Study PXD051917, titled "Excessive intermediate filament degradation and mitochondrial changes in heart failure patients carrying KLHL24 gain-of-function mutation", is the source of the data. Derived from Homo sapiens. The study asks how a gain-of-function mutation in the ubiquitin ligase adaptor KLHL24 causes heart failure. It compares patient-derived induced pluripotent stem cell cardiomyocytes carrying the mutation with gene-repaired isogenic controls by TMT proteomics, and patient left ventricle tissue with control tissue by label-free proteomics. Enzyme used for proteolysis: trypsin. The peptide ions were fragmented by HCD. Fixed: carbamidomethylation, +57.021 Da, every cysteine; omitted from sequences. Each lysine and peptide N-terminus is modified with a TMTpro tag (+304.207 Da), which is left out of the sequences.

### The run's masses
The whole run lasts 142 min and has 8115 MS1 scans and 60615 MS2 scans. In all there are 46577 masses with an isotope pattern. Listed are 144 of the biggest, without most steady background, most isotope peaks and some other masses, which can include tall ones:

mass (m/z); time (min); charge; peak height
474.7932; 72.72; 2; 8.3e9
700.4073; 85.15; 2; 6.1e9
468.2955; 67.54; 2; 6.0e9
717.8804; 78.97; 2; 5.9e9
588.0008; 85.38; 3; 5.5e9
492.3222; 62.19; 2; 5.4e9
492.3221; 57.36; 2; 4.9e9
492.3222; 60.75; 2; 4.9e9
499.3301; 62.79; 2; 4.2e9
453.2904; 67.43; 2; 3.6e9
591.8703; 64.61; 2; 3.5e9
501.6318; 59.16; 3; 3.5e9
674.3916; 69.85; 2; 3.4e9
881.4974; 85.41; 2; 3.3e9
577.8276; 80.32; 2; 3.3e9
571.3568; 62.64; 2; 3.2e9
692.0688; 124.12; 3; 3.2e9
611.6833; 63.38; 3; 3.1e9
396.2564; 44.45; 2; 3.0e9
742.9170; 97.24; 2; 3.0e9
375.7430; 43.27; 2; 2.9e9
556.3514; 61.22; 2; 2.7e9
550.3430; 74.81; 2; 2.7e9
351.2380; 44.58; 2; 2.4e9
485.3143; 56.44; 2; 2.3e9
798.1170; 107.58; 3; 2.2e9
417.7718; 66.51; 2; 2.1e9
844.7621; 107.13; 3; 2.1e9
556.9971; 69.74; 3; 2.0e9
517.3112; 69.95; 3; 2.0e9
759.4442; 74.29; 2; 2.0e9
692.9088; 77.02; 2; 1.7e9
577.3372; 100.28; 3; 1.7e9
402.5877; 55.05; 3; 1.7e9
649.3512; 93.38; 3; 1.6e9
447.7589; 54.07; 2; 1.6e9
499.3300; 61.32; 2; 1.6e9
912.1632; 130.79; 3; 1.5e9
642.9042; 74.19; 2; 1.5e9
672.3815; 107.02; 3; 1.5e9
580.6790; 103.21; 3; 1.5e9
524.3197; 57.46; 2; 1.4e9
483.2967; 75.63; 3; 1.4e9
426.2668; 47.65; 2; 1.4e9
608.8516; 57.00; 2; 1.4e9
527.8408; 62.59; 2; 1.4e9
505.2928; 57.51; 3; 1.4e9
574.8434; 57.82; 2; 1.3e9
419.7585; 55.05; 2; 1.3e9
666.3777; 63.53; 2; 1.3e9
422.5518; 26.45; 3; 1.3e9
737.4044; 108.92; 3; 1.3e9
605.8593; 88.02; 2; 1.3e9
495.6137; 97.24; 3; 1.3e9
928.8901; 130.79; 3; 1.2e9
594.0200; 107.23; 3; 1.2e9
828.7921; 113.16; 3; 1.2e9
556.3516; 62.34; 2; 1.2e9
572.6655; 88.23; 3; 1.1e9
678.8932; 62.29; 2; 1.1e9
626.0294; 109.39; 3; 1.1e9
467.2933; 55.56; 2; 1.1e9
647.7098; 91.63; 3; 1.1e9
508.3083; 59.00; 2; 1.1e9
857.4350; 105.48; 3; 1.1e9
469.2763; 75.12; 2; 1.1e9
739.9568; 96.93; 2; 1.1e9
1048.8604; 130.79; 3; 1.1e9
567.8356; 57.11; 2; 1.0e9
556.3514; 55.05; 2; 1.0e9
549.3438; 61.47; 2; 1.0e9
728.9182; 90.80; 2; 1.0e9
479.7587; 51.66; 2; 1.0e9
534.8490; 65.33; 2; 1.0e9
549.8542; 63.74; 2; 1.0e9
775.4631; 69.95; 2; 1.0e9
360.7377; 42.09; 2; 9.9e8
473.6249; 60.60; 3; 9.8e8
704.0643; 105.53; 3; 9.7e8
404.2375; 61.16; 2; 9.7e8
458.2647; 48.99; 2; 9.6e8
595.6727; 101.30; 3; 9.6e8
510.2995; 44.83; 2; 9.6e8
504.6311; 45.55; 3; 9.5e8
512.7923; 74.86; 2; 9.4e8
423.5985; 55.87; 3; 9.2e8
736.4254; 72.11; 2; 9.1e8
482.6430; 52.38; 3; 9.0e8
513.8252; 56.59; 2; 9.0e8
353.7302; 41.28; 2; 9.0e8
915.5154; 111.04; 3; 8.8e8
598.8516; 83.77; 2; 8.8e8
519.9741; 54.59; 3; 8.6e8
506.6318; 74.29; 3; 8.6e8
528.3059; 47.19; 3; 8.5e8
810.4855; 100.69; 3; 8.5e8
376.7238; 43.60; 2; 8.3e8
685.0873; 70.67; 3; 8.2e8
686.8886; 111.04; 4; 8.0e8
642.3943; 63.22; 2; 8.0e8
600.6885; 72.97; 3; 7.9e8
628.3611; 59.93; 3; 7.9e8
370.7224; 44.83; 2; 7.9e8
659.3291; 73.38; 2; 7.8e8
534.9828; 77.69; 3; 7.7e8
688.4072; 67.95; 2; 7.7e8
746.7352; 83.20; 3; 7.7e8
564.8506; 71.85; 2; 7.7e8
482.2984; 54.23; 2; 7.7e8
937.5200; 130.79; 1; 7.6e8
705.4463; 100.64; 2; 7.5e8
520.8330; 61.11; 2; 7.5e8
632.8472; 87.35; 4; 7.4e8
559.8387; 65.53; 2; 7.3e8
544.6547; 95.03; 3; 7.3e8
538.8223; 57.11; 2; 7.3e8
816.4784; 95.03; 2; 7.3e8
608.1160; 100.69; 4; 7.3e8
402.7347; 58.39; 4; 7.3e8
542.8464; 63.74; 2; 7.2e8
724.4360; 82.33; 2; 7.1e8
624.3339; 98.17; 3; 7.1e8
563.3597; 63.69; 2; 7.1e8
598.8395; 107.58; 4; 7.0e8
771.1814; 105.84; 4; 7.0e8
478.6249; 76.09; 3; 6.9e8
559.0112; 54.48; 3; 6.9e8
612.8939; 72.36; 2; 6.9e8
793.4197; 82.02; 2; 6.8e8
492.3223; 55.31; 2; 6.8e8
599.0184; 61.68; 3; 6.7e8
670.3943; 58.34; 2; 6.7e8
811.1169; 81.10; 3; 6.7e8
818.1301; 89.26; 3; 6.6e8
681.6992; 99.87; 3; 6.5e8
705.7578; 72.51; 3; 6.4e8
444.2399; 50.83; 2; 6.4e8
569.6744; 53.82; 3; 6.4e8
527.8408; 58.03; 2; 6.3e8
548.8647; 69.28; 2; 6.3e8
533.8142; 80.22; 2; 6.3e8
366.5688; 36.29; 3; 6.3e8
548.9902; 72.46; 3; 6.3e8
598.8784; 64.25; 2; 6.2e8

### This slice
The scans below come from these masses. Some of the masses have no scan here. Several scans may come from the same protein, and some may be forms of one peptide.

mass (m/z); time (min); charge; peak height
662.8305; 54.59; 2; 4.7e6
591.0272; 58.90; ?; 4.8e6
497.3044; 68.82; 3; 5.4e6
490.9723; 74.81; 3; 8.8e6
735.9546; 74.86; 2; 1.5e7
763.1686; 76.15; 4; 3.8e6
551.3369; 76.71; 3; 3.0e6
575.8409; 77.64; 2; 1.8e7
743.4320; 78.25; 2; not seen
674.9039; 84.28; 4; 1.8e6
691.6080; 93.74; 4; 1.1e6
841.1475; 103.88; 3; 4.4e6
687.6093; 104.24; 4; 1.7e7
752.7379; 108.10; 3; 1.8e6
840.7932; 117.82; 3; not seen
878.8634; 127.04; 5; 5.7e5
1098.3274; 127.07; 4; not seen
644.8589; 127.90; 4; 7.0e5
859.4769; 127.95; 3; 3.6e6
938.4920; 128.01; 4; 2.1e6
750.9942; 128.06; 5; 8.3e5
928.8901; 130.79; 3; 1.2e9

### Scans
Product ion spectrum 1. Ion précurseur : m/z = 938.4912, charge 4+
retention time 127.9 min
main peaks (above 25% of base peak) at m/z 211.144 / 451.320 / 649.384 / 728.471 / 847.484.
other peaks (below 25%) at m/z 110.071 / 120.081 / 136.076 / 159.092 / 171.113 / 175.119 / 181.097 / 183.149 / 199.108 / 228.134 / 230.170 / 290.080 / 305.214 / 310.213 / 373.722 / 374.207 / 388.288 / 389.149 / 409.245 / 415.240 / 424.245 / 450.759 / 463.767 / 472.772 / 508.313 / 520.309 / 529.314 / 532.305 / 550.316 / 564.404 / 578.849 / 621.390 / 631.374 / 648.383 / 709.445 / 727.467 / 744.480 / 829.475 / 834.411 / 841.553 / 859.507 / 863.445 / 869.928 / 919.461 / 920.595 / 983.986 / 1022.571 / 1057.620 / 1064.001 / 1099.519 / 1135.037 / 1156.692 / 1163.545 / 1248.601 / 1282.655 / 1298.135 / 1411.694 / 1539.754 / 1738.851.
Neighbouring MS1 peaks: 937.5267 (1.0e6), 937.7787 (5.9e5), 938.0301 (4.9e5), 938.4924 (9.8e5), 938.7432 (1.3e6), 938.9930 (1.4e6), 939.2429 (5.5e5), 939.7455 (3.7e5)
Fragment annotation:
y1 +R 175.119
y3 +HK 744.480
y4 +D 859.507
y5 +Y 1022.571
y7 +ME 1282.655
y8 +E 1411.694
y9 +Q 1539.754
y10++ +Q 834.411
y11 +A 1738.851
y11++ 869.928
y12++ +V 919.461
y13++ +E 983.986
y14++ +C 1064.001
y15++ +A 1099.519
y16++ +A 1135.037
y17++ +G 1163.545
y19++ +GL 1248.601
y20++ +V 1298.135
b3 +SGT 550.316
b4 +V 649.384
b6 +PT 847.484
b8 +PL 1057.620
b9 +V 1156.692
b3-H2O 532.305
b4-H2O 631.374
b6-H2O 829.475
a4 621.390
int. GL 171.113
int. PT-H2O 181.097
int. PL-CO 183.149
int. PT 199.108
int. PL 211.144
int. GLG 228.134
int. CE 290.080
int. PLV 310.213
int. CEV 389.149
int. PTPL 409.245
int. PTPLV 508.313
H immonium 110.071
Y immonium 136.076
cleaved tag 305.214
Best match: SGTVPTPLVVGLGAACEVAQQEMEYDHKR
Assignment confidence: near certain
Alternative assignments: none in contention
Source protein: Cysteine desulfurase (NFS1, Q9Y697)

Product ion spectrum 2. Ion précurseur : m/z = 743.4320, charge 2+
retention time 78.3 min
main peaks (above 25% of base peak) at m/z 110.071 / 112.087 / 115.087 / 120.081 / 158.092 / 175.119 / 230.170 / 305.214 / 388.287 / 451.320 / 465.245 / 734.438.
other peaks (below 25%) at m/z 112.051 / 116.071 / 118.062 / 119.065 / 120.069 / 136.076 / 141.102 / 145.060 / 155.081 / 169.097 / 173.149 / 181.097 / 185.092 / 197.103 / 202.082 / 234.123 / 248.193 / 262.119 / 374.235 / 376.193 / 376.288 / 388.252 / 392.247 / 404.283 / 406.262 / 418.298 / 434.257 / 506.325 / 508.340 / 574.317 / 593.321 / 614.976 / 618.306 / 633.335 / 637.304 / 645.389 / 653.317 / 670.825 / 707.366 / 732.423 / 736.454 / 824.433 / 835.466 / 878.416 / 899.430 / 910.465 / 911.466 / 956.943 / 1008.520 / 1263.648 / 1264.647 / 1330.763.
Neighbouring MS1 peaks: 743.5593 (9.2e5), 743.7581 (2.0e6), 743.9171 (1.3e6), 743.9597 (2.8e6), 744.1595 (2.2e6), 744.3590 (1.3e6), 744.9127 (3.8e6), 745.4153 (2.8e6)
Fragment annotation:
y1 +K 451.320
b1 +S 392.247
b5 835.466
precursor-H2O++ 734.438
cleaved tag 305.214
Best match: SLCAVEAK
Assignment confidence: very likely
Alternative assignments: none in contention
Source protein: Protein NDNF (NDNF, Q8TB73)

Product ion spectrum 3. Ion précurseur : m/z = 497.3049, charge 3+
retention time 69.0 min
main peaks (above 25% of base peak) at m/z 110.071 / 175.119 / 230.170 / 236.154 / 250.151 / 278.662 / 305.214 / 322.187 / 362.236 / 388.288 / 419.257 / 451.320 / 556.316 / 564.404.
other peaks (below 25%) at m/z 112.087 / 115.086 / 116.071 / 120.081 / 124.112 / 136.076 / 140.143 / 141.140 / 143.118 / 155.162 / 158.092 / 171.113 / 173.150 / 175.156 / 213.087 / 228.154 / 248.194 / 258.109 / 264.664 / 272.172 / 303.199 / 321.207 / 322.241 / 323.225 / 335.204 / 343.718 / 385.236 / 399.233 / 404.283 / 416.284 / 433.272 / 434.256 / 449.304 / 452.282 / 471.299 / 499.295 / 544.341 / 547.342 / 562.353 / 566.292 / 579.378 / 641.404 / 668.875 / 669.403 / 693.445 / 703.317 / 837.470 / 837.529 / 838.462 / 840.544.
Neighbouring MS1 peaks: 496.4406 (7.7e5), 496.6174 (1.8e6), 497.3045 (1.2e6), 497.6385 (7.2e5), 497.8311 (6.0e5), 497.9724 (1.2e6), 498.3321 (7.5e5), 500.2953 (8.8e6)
Fragment annotation:
y1 +K 451.320
y2 +L 564.404
y3 +E 693.445
b1 +G 362.236
b2 +H 499.295
b2++ 250.151
b3 +G 556.316
b3++ 278.662
b4 +L 669.403
b4++ 335.204
b5++ +Q 399.233
a2 471.299
a4 641.404
H immonium 110.071
cleaved tag 305.214
Best match: GHGLQELK
Assignment confidence: near certain
Alternative assignments: none in contention
Source protein: Putative GTP-binding protein 6 (GTPBP6, O43824)

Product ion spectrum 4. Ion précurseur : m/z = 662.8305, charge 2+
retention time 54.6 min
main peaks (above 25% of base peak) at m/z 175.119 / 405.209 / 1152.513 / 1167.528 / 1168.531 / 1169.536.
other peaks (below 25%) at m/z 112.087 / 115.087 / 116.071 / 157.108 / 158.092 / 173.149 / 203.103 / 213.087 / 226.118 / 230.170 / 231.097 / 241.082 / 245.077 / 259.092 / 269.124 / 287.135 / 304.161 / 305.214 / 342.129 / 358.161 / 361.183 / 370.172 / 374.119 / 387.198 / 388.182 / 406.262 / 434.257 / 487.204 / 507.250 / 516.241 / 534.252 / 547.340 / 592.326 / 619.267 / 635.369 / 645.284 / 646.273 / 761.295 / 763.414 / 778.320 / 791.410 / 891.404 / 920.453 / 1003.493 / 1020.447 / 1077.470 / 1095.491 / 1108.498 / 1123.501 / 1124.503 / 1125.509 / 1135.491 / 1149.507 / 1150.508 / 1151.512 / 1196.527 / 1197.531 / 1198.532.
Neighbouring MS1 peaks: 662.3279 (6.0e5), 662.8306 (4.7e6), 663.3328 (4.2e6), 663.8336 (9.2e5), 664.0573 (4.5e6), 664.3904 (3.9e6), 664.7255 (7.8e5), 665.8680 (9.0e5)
Fragment annotation:
y1 +R 175.119
y2 +E 304.161
y3 +T 405.209
y4 +E 534.252
y6 +DE 778.320
y7 +L 891.404
b1 +E 434.257
b2 +L 547.340
b4 +DE 791.410
b5 +E 920.453
y1-H2O 157.108
y1-NH3 158.092
y2-NH3 287.135
y3-H2O 387.198
y3-NH3 388.182
y4-H2O 516.241
y5-H2O 645.284
y5-NH3 646.273
y6-NH3 761.295
b6-H2O 1003.493
a1 406.262
a4 763.414
int. LDE 358.161
int. DEE 374.119
int. LDEE 487.204
R-NH3 immonium 112.087
cleaved tag 305.214
Best match: ELDEETER
Assignment confidence: near certain
Alternative assignments: none in contention
Source protein: Periplakin (PPL, O60437)

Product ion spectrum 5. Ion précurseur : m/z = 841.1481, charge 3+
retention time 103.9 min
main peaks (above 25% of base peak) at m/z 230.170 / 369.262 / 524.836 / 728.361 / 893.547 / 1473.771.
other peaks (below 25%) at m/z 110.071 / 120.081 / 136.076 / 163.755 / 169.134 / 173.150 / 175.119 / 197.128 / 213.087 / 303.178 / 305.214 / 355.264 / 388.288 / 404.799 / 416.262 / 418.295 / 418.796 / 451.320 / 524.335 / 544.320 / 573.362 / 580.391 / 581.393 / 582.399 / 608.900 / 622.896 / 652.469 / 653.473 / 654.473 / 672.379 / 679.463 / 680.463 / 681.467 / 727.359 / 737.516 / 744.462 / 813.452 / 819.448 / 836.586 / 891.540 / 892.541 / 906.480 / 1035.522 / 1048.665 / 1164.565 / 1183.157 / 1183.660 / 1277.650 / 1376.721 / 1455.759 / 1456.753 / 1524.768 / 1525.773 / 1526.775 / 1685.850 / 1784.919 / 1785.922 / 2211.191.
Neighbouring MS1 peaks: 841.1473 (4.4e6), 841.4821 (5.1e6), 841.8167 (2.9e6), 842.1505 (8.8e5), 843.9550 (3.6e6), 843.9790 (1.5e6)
Fragment annotation:
y1 +R 175.119
y2 +Q 303.178
y3 +L 416.262
y4 +Q 544.320
y5 +Q 672.379
y6 +F 819.448
y7 +S 906.480
y8 +E 1035.522
y9 +E 1164.565
y10 +L 1277.650
y11 +V 1376.721
y12 +P 1473.771
y14 +PD 1685.850
y15 +V 1784.919
b1 +K 737.516
b1++ 369.262
b2 +V 836.586
b2++ 418.796
b4 +PD 1048.665
b4++ 524.836
b5++ +P 573.362
b6++ +V 622.896
y12-H2O 1455.759
y12-NH3 1456.753
int. VP-CO 169.134
int. VP 197.128
int. PD 213.087
F immonium 120.081
cleaved tag 305.214
y15 M+1 1785.922
Best match: KVPDPVLEESFQQLQR
Assignment confidence: near certain
Alternative assignments: none in contention
Source protein: Periplakin (PPL, O60437)

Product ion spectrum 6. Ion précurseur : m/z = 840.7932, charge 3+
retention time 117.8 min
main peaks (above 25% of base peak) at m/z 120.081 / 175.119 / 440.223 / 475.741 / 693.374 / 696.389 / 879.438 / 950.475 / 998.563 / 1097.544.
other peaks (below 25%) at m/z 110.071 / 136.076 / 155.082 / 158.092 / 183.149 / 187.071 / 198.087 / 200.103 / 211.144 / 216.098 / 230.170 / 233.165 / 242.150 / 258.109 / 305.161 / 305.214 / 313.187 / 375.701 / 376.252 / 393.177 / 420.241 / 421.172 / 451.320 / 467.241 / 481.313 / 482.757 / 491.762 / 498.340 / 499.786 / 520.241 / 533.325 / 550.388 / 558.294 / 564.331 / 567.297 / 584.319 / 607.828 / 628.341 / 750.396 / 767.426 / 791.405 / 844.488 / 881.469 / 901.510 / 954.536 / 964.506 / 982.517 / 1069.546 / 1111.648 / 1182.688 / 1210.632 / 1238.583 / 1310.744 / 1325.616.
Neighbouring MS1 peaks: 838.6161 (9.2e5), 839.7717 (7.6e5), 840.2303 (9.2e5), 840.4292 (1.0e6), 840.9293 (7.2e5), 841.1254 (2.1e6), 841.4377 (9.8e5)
Fragment annotation:
y1 +R 175.119
y4 +PLL 498.340
y8 844.488
y9 +G 901.510
y10 +P 998.563
y10++ 499.786
y11 +L 1111.648
y12 +A 1182.688
y13 +Q 1310.744
b3 +STA 564.331
b4 +E 693.374
b5 +G 750.396
b6 +E 879.438
b7 +A 950.475
b8 +F 1097.544
b9 +I 1210.632
y1-NH3 158.092
y4-NH3 481.313
a8 1069.546
int. PG 155.082
int. LP-CO 183.149
int. EG 187.071
int. QA 200.103
int. LP 211.144
int. IQ 242.150
int. AEG 258.109
int. IQA 313.187
F immonium 120.081
cleaved tag 305.214
Best match: STAEGEAFIQALPGSGTTPLLR
Assignment confidence: near certain
Alternative assignments: none in contention
Source protein: Periplakin (PPL, O60437)
Apparently also in the isolation window: DLYANTVLSGGTTMYPGIADR [z=3] - b2 533.325, y6 628.341, b3 696.389, b4 767.426, y7 791.405, b5 881.469, b6 982.517, y12 1238.583, y13 1325.616

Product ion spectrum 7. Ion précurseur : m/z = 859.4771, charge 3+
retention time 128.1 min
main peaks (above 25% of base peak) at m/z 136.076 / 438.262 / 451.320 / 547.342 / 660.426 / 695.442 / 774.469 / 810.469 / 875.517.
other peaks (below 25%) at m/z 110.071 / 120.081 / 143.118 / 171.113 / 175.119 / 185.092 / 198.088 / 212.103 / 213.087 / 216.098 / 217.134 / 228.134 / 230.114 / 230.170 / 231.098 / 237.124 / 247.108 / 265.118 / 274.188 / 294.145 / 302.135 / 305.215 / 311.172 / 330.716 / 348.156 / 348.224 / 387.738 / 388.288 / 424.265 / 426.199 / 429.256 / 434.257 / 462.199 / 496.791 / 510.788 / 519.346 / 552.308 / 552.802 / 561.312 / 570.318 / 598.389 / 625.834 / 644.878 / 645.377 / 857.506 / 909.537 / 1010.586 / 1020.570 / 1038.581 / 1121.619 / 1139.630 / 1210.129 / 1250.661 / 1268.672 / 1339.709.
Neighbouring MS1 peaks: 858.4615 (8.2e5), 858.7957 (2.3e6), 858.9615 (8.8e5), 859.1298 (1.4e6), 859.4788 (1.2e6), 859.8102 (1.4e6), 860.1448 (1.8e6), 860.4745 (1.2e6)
Fragment annotation:
y1 +K 451.320
y2 +F 598.389
y3 +P 695.442
y3++ 348.224
y4 +D 810.469
y5 +V 909.537
y6 +T 1010.586
b1 +E 434.257
b2 +I 547.342
b3 +I 660.426
b4 +N 774.469
b5 +T 875.517
b6 +Y 1038.581
b7 +T 1139.630
b8 +E 1268.672
b9 +A 1339.709
y6-H2O++ 496.791
y7-NH3++ 561.312
b5-H2O 857.506
b6-H2O 1020.570
b7-H2O 1121.619
b8-H2O 1250.661
a2 519.346
int. AV-CO 143.118
int. AV 171.113
int. DP-CO 185.092
int. NT-H2O 198.088
int. QT-H2O 212.103
int. DP 213.087
int. NT 216.098
int. IN 228.134
int. QT 230.114
int. TE 231.098
int. TY-CO 237.124
int. TY-H2O 247.108
int. TY 265.118
int. TEA 302.135
F immonium 120.081
Y immonium 136.076
cleaved tag 305.215
Best match: EIINTYTEAVQTVDPFK
Assignment confidence: near certain
Alternative assignments: none in contention
Source protein: Pre-mRNA-splicing factor SYF1 (XAB2, Q9HCS7)

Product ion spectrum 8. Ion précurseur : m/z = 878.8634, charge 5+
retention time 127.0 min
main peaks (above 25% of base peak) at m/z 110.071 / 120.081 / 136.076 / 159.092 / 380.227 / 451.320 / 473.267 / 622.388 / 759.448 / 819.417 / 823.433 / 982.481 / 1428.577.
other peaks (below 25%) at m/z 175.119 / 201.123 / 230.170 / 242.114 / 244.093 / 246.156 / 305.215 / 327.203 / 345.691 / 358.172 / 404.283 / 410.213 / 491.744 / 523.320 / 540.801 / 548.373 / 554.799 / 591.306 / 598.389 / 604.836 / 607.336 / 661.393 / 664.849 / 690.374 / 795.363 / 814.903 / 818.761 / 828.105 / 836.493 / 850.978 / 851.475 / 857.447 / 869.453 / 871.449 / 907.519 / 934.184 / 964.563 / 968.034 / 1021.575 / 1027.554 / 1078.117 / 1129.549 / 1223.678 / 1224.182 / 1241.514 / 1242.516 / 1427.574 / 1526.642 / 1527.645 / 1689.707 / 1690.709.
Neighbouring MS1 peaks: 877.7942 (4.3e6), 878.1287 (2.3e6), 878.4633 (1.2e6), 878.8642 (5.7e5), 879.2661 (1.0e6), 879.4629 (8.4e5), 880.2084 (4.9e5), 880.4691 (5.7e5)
Fragment annotation:
y1 +K 451.320
y2 +F 598.389
y4 +TH 836.493
y9++ 850.978
y10++ +L 907.519
y12++ +DL 1021.575
y13++ +L 1078.117
y15++ +YQ 1223.678
y19+++ 934.184
b3 +GND 591.306
b4 +V 690.374
b5 +E 819.417
b6 +Y 982.481
b7 +F 1129.549
int. IS 201.123
int. PSG 242.114
H immonium 110.071
F immonium 120.081
Y immonium 136.076
cleaved tag 305.215
y9++ M+1 851.475
y15++ M+1 1224.182
Best match: GNDVEYFISSSSPSGLYQLDLLSTEKDTHFK
Assignment confidence: very likely
Alternative assignments: none in contention
Source protein: Protein NDNF (NDNF, Q8TB73)
Apparently also in the isolation window: AFVHWYVGEGMEEGEFSEAR [z=3] - y1 175.119, y2 246.156, b2 523.320, b3 622.388, b4 759.448, y7 795.363, y11 1241.514, y13 1427.574, y14 1526.642, y15 1689.707

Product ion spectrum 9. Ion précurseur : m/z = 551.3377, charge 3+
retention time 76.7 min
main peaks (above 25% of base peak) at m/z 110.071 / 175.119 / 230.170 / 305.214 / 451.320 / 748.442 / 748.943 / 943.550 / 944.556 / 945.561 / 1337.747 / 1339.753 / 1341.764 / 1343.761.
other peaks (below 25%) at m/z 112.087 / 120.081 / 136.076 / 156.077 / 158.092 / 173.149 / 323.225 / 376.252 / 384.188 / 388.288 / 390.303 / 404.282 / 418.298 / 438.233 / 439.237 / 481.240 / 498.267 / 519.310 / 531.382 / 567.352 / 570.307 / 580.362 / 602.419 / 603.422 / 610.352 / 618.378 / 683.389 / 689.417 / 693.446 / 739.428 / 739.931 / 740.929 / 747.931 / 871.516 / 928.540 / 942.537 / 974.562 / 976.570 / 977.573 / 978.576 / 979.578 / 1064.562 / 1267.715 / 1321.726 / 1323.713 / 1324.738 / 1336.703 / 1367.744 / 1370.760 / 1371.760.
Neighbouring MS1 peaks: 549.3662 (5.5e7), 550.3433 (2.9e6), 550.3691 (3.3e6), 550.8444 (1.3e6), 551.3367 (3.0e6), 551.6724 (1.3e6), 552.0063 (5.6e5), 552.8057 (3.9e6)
Fragment annotation:
y1 +K 451.320
y2 +E 580.362
y3 +L 693.446
y7++ 567.352
b1 +V 404.282
b2 +D 519.310
b3 +V 618.378
b4 +A 689.417
b6-NH3 942.537
R-NH3 immonium 112.087
cleaved tag 305.214
Best match: VDVANRLEK
Assignment confidence: very likely
Alternative assignments: none in contention
Source protein: Periplakin (PPL, O60437)

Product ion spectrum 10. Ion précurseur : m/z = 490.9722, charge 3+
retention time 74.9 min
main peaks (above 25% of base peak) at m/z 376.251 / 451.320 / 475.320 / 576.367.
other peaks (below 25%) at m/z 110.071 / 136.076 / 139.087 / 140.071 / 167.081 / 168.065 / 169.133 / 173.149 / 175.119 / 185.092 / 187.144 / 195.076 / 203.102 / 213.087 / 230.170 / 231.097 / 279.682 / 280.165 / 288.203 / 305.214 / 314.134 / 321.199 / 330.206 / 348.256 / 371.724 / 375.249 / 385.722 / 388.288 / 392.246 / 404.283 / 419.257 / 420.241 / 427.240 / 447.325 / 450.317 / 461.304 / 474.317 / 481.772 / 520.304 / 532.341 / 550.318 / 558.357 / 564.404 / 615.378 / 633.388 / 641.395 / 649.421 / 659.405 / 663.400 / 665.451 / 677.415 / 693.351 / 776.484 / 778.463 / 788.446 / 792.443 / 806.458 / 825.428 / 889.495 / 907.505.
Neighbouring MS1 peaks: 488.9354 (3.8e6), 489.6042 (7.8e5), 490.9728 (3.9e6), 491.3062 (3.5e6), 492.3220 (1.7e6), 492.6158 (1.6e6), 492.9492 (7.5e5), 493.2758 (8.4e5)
Fragment annotation:
y1 +K 451.320
y2 +I 564.404
y3 +T 665.451
b1 +A 376.251
b2 +V 475.320
b3 +T 576.367
b4 +T 677.415
b5 +E 806.458
b6 +T 907.505
y4-H2O 776.484
b3-H2O 558.357
b4-H2O 659.405
b5-H2O 788.446
b6-H2O 889.495
a1 348.256
a2 447.325
a4 649.421
a5 778.463
int. TT-H2O 185.092
int. TT 203.102
int. TE-H2O 213.087
int. TE 231.097
cleaved tag 305.214
Best match: AVTTETIK
Assignment confidence: near certain
Alternative assignments: none in contention
Source protein: Protein NDNF (NDNF, Q8TB73)

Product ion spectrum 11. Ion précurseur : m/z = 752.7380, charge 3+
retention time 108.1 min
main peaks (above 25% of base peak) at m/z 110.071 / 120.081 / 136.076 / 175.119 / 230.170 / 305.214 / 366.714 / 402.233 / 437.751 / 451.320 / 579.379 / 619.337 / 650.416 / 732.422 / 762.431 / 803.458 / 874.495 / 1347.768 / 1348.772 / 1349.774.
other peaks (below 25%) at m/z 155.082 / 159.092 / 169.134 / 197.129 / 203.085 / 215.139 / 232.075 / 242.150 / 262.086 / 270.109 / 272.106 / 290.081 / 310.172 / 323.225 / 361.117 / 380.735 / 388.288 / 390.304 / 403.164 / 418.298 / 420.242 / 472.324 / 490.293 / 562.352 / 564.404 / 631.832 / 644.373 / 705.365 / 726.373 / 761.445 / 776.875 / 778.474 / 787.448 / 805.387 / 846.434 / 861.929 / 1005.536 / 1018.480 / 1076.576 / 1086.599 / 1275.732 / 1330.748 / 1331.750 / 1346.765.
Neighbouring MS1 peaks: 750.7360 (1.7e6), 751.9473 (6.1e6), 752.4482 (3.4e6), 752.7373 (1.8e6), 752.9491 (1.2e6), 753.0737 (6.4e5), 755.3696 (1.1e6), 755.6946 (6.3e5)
Fragment annotation:
y1 +K 451.320
y2 +Q 579.379
y3 +A 650.416
y4 +Q 778.474
b2 +GQ 490.293
b3 +E 619.337
b4 +L 732.422
b5 +A 803.458
b6 +A 874.495
b7 +M 1005.536
b8 +A 1076.576
y2-NH3 562.352
y4-NH3 761.445
int. ACE 361.117
int. CEL 403.164
cleaved tag 305.214
Best match: GQELAAMACELQAQK
Assignment confidence: near certain
Alternative assignments: none in contention
Source protein: Periplakin (PPL, O60437)

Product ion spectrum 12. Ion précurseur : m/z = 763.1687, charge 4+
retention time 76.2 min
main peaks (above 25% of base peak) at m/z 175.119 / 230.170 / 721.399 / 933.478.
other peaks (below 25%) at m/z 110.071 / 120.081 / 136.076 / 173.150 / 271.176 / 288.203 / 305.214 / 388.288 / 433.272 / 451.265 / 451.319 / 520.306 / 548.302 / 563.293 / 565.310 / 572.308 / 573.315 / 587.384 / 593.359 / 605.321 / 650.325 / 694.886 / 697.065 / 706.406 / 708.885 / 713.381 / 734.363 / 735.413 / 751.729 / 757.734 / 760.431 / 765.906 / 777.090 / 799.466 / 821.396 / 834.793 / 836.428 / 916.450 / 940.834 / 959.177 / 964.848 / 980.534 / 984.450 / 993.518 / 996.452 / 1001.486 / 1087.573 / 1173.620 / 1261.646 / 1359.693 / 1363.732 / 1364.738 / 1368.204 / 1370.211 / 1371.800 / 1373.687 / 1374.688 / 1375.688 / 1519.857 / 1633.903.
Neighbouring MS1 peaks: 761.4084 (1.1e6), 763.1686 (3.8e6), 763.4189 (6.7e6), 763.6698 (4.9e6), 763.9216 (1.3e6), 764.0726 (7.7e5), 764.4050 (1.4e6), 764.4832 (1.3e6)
Fragment annotation:
y1 +R 175.119
y2 +I 288.203
y3 +Y 451.265
y4 +N 565.310
y6 +GV 721.399
y7 +D 836.428
y8 +P 933.478
y11 +PGK 1519.857
y11++ 760.431
y12 +N 1633.903
y17+++ 834.793
b1 +Q 433.272
b2 +D 548.302
b3 +G 605.321
b4 +E 734.363
b5 +S 821.396
b6 +Y 984.450
b7++ +K 708.885
b8++ +N 765.906
b13+++ 777.090
b18+++ 959.177
y2-NH3 271.176
y8-NH3 916.450
a2 520.306
int. PGK 587.384
int. PGKPD 799.466
Y immonium 136.076
cleaved tag 305.214
Best match: QDGESYKNPGKPDGVNYIR
Assignment confidence: near certain
Alternative assignments: none in contention
Source protein: Junctional adhesion molecule C (JAM3, Q9BX67)

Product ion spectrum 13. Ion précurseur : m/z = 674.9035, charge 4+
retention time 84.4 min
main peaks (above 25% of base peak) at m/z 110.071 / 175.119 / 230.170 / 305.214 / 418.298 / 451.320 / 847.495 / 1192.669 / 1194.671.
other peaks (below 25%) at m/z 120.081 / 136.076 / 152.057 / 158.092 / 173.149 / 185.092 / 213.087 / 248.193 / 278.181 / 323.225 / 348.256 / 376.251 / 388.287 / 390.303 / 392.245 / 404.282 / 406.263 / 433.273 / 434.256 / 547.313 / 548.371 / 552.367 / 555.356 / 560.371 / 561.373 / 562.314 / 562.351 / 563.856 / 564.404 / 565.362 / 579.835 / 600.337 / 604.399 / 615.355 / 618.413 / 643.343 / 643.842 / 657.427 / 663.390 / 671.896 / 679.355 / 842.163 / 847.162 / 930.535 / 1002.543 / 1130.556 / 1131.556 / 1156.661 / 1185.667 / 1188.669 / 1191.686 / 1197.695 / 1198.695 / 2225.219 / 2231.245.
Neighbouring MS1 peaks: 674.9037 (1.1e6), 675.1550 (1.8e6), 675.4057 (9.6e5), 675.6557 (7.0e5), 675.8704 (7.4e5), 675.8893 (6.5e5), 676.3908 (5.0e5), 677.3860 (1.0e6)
Fragment annotation:
y1 +K 451.320
y4++ +ENK 563.856
b1 +E 434.256
b4++ +KYE 579.835
b5++ +A 615.355
b6++ +I 671.896
a1 406.263
Y immonium 136.076
cleaved tag 305.214
Best match: EKYEAIVEENKK
Assignment confidence: near certain
Alternative assignments: none in contention
Source protein: c-Myc-binding protein (MYCBP, Q99417)

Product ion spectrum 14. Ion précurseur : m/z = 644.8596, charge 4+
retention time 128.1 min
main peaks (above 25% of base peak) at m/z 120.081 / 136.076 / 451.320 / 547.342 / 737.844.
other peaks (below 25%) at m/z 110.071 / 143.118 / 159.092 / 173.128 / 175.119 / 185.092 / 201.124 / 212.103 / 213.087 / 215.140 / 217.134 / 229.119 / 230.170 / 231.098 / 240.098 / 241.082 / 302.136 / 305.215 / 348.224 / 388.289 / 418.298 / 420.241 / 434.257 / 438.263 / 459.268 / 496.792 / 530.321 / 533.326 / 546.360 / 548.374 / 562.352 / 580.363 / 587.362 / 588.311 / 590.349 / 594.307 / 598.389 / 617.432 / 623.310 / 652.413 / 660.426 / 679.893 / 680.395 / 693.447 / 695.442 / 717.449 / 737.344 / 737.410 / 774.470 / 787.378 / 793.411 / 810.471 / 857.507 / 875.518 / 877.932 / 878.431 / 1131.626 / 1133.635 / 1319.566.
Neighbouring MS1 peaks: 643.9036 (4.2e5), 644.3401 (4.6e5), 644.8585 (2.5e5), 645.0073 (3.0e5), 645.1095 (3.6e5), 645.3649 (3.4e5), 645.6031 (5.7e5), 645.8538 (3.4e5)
The same neutral mass as scan 7, in a different charge state and at about the same time. Shared peaks include that scan's b3, b4, b5, y1, y2, y3, y3++ and y4.
Fragment annotation:
y1 +K 451.320
y2 +F 598.389
y3 +P 695.442
y3++ 348.224
y4 +D 810.471
b1 +E 434.257
b2 +I 547.342
b3 +I 660.426
b4 +N 774.470
b5 +T 875.518
y6-H2O++ 496.792
b5-H2O 857.507
int. TV-CO 173.128
int. DP-CO 185.092
int. TV 201.124
int. DP 213.087
int. TE 231.098
int. TEA 302.136
F immonium 120.081
Y immonium 136.076
cleaved tag 305.215
Best match: EIINTYTEAVQTVDPFK
Assignment confidence: near certain
Alternative assignments: none in contention
Source protein: Pre-mRNA-splicing factor SYF1 (XAB2, Q9HCS7)

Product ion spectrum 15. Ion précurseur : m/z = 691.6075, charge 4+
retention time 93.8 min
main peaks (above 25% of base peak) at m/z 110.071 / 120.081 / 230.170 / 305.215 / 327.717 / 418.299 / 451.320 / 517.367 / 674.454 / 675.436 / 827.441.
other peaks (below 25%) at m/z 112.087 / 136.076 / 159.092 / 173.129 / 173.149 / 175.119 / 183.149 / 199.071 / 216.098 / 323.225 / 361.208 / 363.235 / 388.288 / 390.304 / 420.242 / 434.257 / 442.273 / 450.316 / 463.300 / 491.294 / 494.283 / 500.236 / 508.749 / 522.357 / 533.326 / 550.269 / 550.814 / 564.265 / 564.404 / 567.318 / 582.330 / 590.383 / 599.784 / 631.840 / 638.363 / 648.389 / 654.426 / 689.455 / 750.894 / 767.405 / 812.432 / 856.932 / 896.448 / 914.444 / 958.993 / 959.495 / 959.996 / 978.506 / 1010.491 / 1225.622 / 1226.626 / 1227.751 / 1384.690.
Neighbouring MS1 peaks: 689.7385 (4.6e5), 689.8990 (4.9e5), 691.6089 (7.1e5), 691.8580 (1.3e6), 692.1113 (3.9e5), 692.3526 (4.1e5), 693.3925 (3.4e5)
Fragment annotation:
y1 +R 175.119
y6++ 550.814
y10++ 750.894
b1 +I 418.299
b2 +V 517.367
b3 +H 654.426
b3++ 327.717
b4++ +A 363.235
b6++ +FD 494.283
a1 390.304
H immonium 110.071
R-NH3 immonium 112.087
F immonium 120.081
Y immonium 136.076
cleaved tag 305.215
Best match: IVHAFDM(ox)EDLGDKAVYCR
Assignment confidence: very likely
Alternative assignments: none in contention
Source protein: CDGSH iron-sulfur domain-containing protein 1 (CISD1, Q9NZ45)

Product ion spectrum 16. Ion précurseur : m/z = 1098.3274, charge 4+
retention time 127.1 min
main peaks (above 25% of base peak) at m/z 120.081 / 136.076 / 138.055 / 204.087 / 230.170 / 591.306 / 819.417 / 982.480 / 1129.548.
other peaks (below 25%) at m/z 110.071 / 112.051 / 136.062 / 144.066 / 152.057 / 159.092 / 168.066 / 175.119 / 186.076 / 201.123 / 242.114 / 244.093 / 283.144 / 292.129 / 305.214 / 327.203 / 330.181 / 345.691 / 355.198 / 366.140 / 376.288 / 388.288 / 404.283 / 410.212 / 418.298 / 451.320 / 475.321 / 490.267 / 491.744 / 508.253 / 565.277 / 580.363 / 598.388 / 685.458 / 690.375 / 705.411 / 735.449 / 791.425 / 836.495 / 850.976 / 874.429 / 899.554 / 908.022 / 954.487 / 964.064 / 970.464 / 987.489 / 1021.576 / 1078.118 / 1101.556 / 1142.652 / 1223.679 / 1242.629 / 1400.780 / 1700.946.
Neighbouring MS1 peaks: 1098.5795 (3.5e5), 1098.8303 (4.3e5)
Same neutral mass as scan 8, in a different charge state and at about the same time. The peaks in common include that scan's b7, y1, y2, y4, y9++, y12++, y13++ and y15++.
Fragment annotation:
y1 +K 451.320
y2 +F 598.388
y3 +H 735.449
y4 +T 836.495
y9 1700.946
y9++ 850.976
y11++ +LL 964.064
y12++ +D 1021.576
y13++ +L 1078.118
y15++ +YQ 1223.679
y19++ 1400.780
b3 +GND 591.306
b4 +V 690.375
b5 +E 819.417
b6 +Y 982.480
b7 +F 1129.548
b8 +I 1242.629
a5 791.425
a6 954.487
a7 1101.556
int. IS 201.123
int. PSG 242.114
int. YQ 292.129
int. PSGL 355.198
H immonium 110.071
F immonium 120.081
Y immonium 136.076
cleaved tag 305.214
Best match: GNDVEYFISSSSPSGLYQLDLLSTEKDTHFK
Assignment confidence: near certain
Alternative assignments: none in contention
Source protein: Protein NDNF (NDNF, Q8TB73)

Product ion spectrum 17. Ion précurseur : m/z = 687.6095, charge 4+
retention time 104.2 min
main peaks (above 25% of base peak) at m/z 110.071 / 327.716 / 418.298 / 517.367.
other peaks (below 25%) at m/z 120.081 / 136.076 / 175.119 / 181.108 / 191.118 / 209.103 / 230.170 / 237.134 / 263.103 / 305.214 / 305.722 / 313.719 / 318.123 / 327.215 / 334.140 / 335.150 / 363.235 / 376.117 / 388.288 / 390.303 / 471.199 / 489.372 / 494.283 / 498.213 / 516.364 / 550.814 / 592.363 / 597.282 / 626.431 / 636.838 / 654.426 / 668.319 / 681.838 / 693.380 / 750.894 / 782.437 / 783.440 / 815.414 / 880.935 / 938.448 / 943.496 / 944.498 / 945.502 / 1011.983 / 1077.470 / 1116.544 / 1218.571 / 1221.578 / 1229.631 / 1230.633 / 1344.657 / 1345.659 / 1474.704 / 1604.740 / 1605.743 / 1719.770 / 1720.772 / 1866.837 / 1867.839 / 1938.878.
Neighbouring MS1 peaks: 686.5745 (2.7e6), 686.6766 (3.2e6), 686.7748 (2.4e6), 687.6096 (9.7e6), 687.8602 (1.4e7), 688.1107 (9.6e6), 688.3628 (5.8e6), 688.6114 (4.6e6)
Against scan 15, this peptide measures about 15.99 Da lighter. The peaks in common include that scan's b2, b3, b3++, b4++, b6++, y1, y6++ and y10++.
Fragment annotation:
y1 +R 175.119
y2 +C 335.150
y3 +Y 498.213
y4 +V 597.282
y5 +A 668.319
y6++ +K 550.814
y8++ +GD 636.838
y9++ +L 693.380
y10++ +D 750.894
y11++ +E 815.414
y12++ +M 880.935
y13++ +D 938.448
y14++ +F 1011.983
b1 +I 418.298
b2 +V 517.367
b3 +H 654.426
b3++ 327.716
b4++ +A 363.235
b6++ +FD 494.283
b9++ +MED 681.838
y2-NH3 318.123
b8-H2O 1229.631
b9-H2O 1344.657
a1 390.303
a2 489.372
a3 626.431
int. HA-CO 181.108
int. HA 209.103
int. VH 237.134
int. FD 263.103
int. AFD 334.140
int. DME 376.117
int. HAFD 471.199
H immonium 110.071
F immonium 120.081
Y immonium 136.076
cleaved tag 305.214
b8-H2O M+1 1230.633
b9-H2O M+1 1345.659
Best match: IVHAFDMEDLGDKAVYCR
Assignment confidence: near certain
Alternative assignments: none in contention
Source protein: CDGSH iron-sulfur domain-containing protein 1 (CISD1, Q9NZ45)

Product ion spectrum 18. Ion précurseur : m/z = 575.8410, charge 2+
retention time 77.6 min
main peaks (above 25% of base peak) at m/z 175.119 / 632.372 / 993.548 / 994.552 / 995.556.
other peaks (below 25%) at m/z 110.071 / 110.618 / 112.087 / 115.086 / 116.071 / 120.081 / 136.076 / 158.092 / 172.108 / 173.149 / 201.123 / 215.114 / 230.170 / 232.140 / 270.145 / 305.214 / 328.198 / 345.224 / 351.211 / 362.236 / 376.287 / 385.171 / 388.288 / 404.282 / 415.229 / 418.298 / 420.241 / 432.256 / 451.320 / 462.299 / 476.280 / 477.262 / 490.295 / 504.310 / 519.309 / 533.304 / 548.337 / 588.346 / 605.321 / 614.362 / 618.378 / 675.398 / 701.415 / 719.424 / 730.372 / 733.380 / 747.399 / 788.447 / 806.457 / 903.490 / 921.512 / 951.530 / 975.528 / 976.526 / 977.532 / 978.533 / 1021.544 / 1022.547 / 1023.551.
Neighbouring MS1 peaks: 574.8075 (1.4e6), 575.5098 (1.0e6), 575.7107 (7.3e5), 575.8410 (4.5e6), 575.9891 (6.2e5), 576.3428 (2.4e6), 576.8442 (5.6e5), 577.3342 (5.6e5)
Fragment annotation:
y1 +R 175.119
y2 +G 232.140
y3 +L 345.224
y4 +S 432.256
y5 +T 533.304
y6 +V 632.372
y7 +D 747.399
b1 +V 404.282
b2 +D 519.309
b3 +V 618.378
b4 +T 719.424
b5 +S 806.457
y1-NH3 158.092
y2-NH3 215.114
y3-NH3 328.198
y4-NH3 415.229
y6-H2O 614.362
y7-NH3 730.372
b4-H2O 701.415
b5-H2O 788.447
a1 376.287
R-NH3 immonium 112.087
cleaved tag 305.214
Best match: VDVTSLGR
Assignment confidence: near certain
Alternative assignments: none in contention
Source protein: Protein NDNF (NDNF, Q8TB73)

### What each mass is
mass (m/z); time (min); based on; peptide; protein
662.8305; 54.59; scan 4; ELDEETER; PPL
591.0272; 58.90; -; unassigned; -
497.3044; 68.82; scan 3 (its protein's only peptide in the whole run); GHGLQELK; GTPBP6 (rests on one peptide)
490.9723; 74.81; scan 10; AVTTETIK; NDNF
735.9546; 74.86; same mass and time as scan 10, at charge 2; AVTTETIK; NDNF
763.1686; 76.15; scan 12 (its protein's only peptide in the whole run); QDGESYKNPGKPDGVNYIR; JAM3 (rests on one peptide)
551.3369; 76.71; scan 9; VDVANRLEK; PPL
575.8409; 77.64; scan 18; VDVTSLGR; NDNF
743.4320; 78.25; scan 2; SLCAVEAK; NDNF
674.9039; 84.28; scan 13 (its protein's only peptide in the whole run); EKYEAIVEENKK; MYCBP (rests on one peptide)
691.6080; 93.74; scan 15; IVHAFDM(ox)EDLGDKAVYCR; CISD1
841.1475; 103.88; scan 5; KVPDPVLEESFQQLQR; PPL
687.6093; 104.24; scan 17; IVHAFDMEDLGDKAVYCR; CISD1
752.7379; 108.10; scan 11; GQELAAMACELQAQK; PPL
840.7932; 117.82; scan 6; STAEGEAFIQALPGSGTTPLLR; PPL
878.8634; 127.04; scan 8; GNDVEYFISSSSPSGLYQLDLLSTEKDTHFK; NDNF
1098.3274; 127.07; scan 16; GNDVEYFISSSSPSGLYQLDLLSTEKDTHFK; NDNF
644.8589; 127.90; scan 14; EIINTYTEAVQTVDPFK; XAB2
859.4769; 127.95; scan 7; EIINTYTEAVQTVDPFK; XAB2
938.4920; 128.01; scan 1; SGTVPTPLVVGLGAACEVAQQEMEYDHKR; NFS1
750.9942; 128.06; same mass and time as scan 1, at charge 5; SGTVPTPLVVGLGAACEVAQQEMEYDHKR; NFS1
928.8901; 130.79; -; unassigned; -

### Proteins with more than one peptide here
- Scans 2, 8, 10, 16 and 18: 4 peptides of Protein NDNF (NDNF, Q8TB73). These scans cover residues 130-160, 182-189, 223-230 and 526-533 of its 568 residues.
- Scans 4, 5, 6, 9 and 11: 5 peptides of Periplakin (PPL, O60437). These scans cover residues 566-587, 611-619, 652-666, 898-905 and 940-955 of its 1756 residues.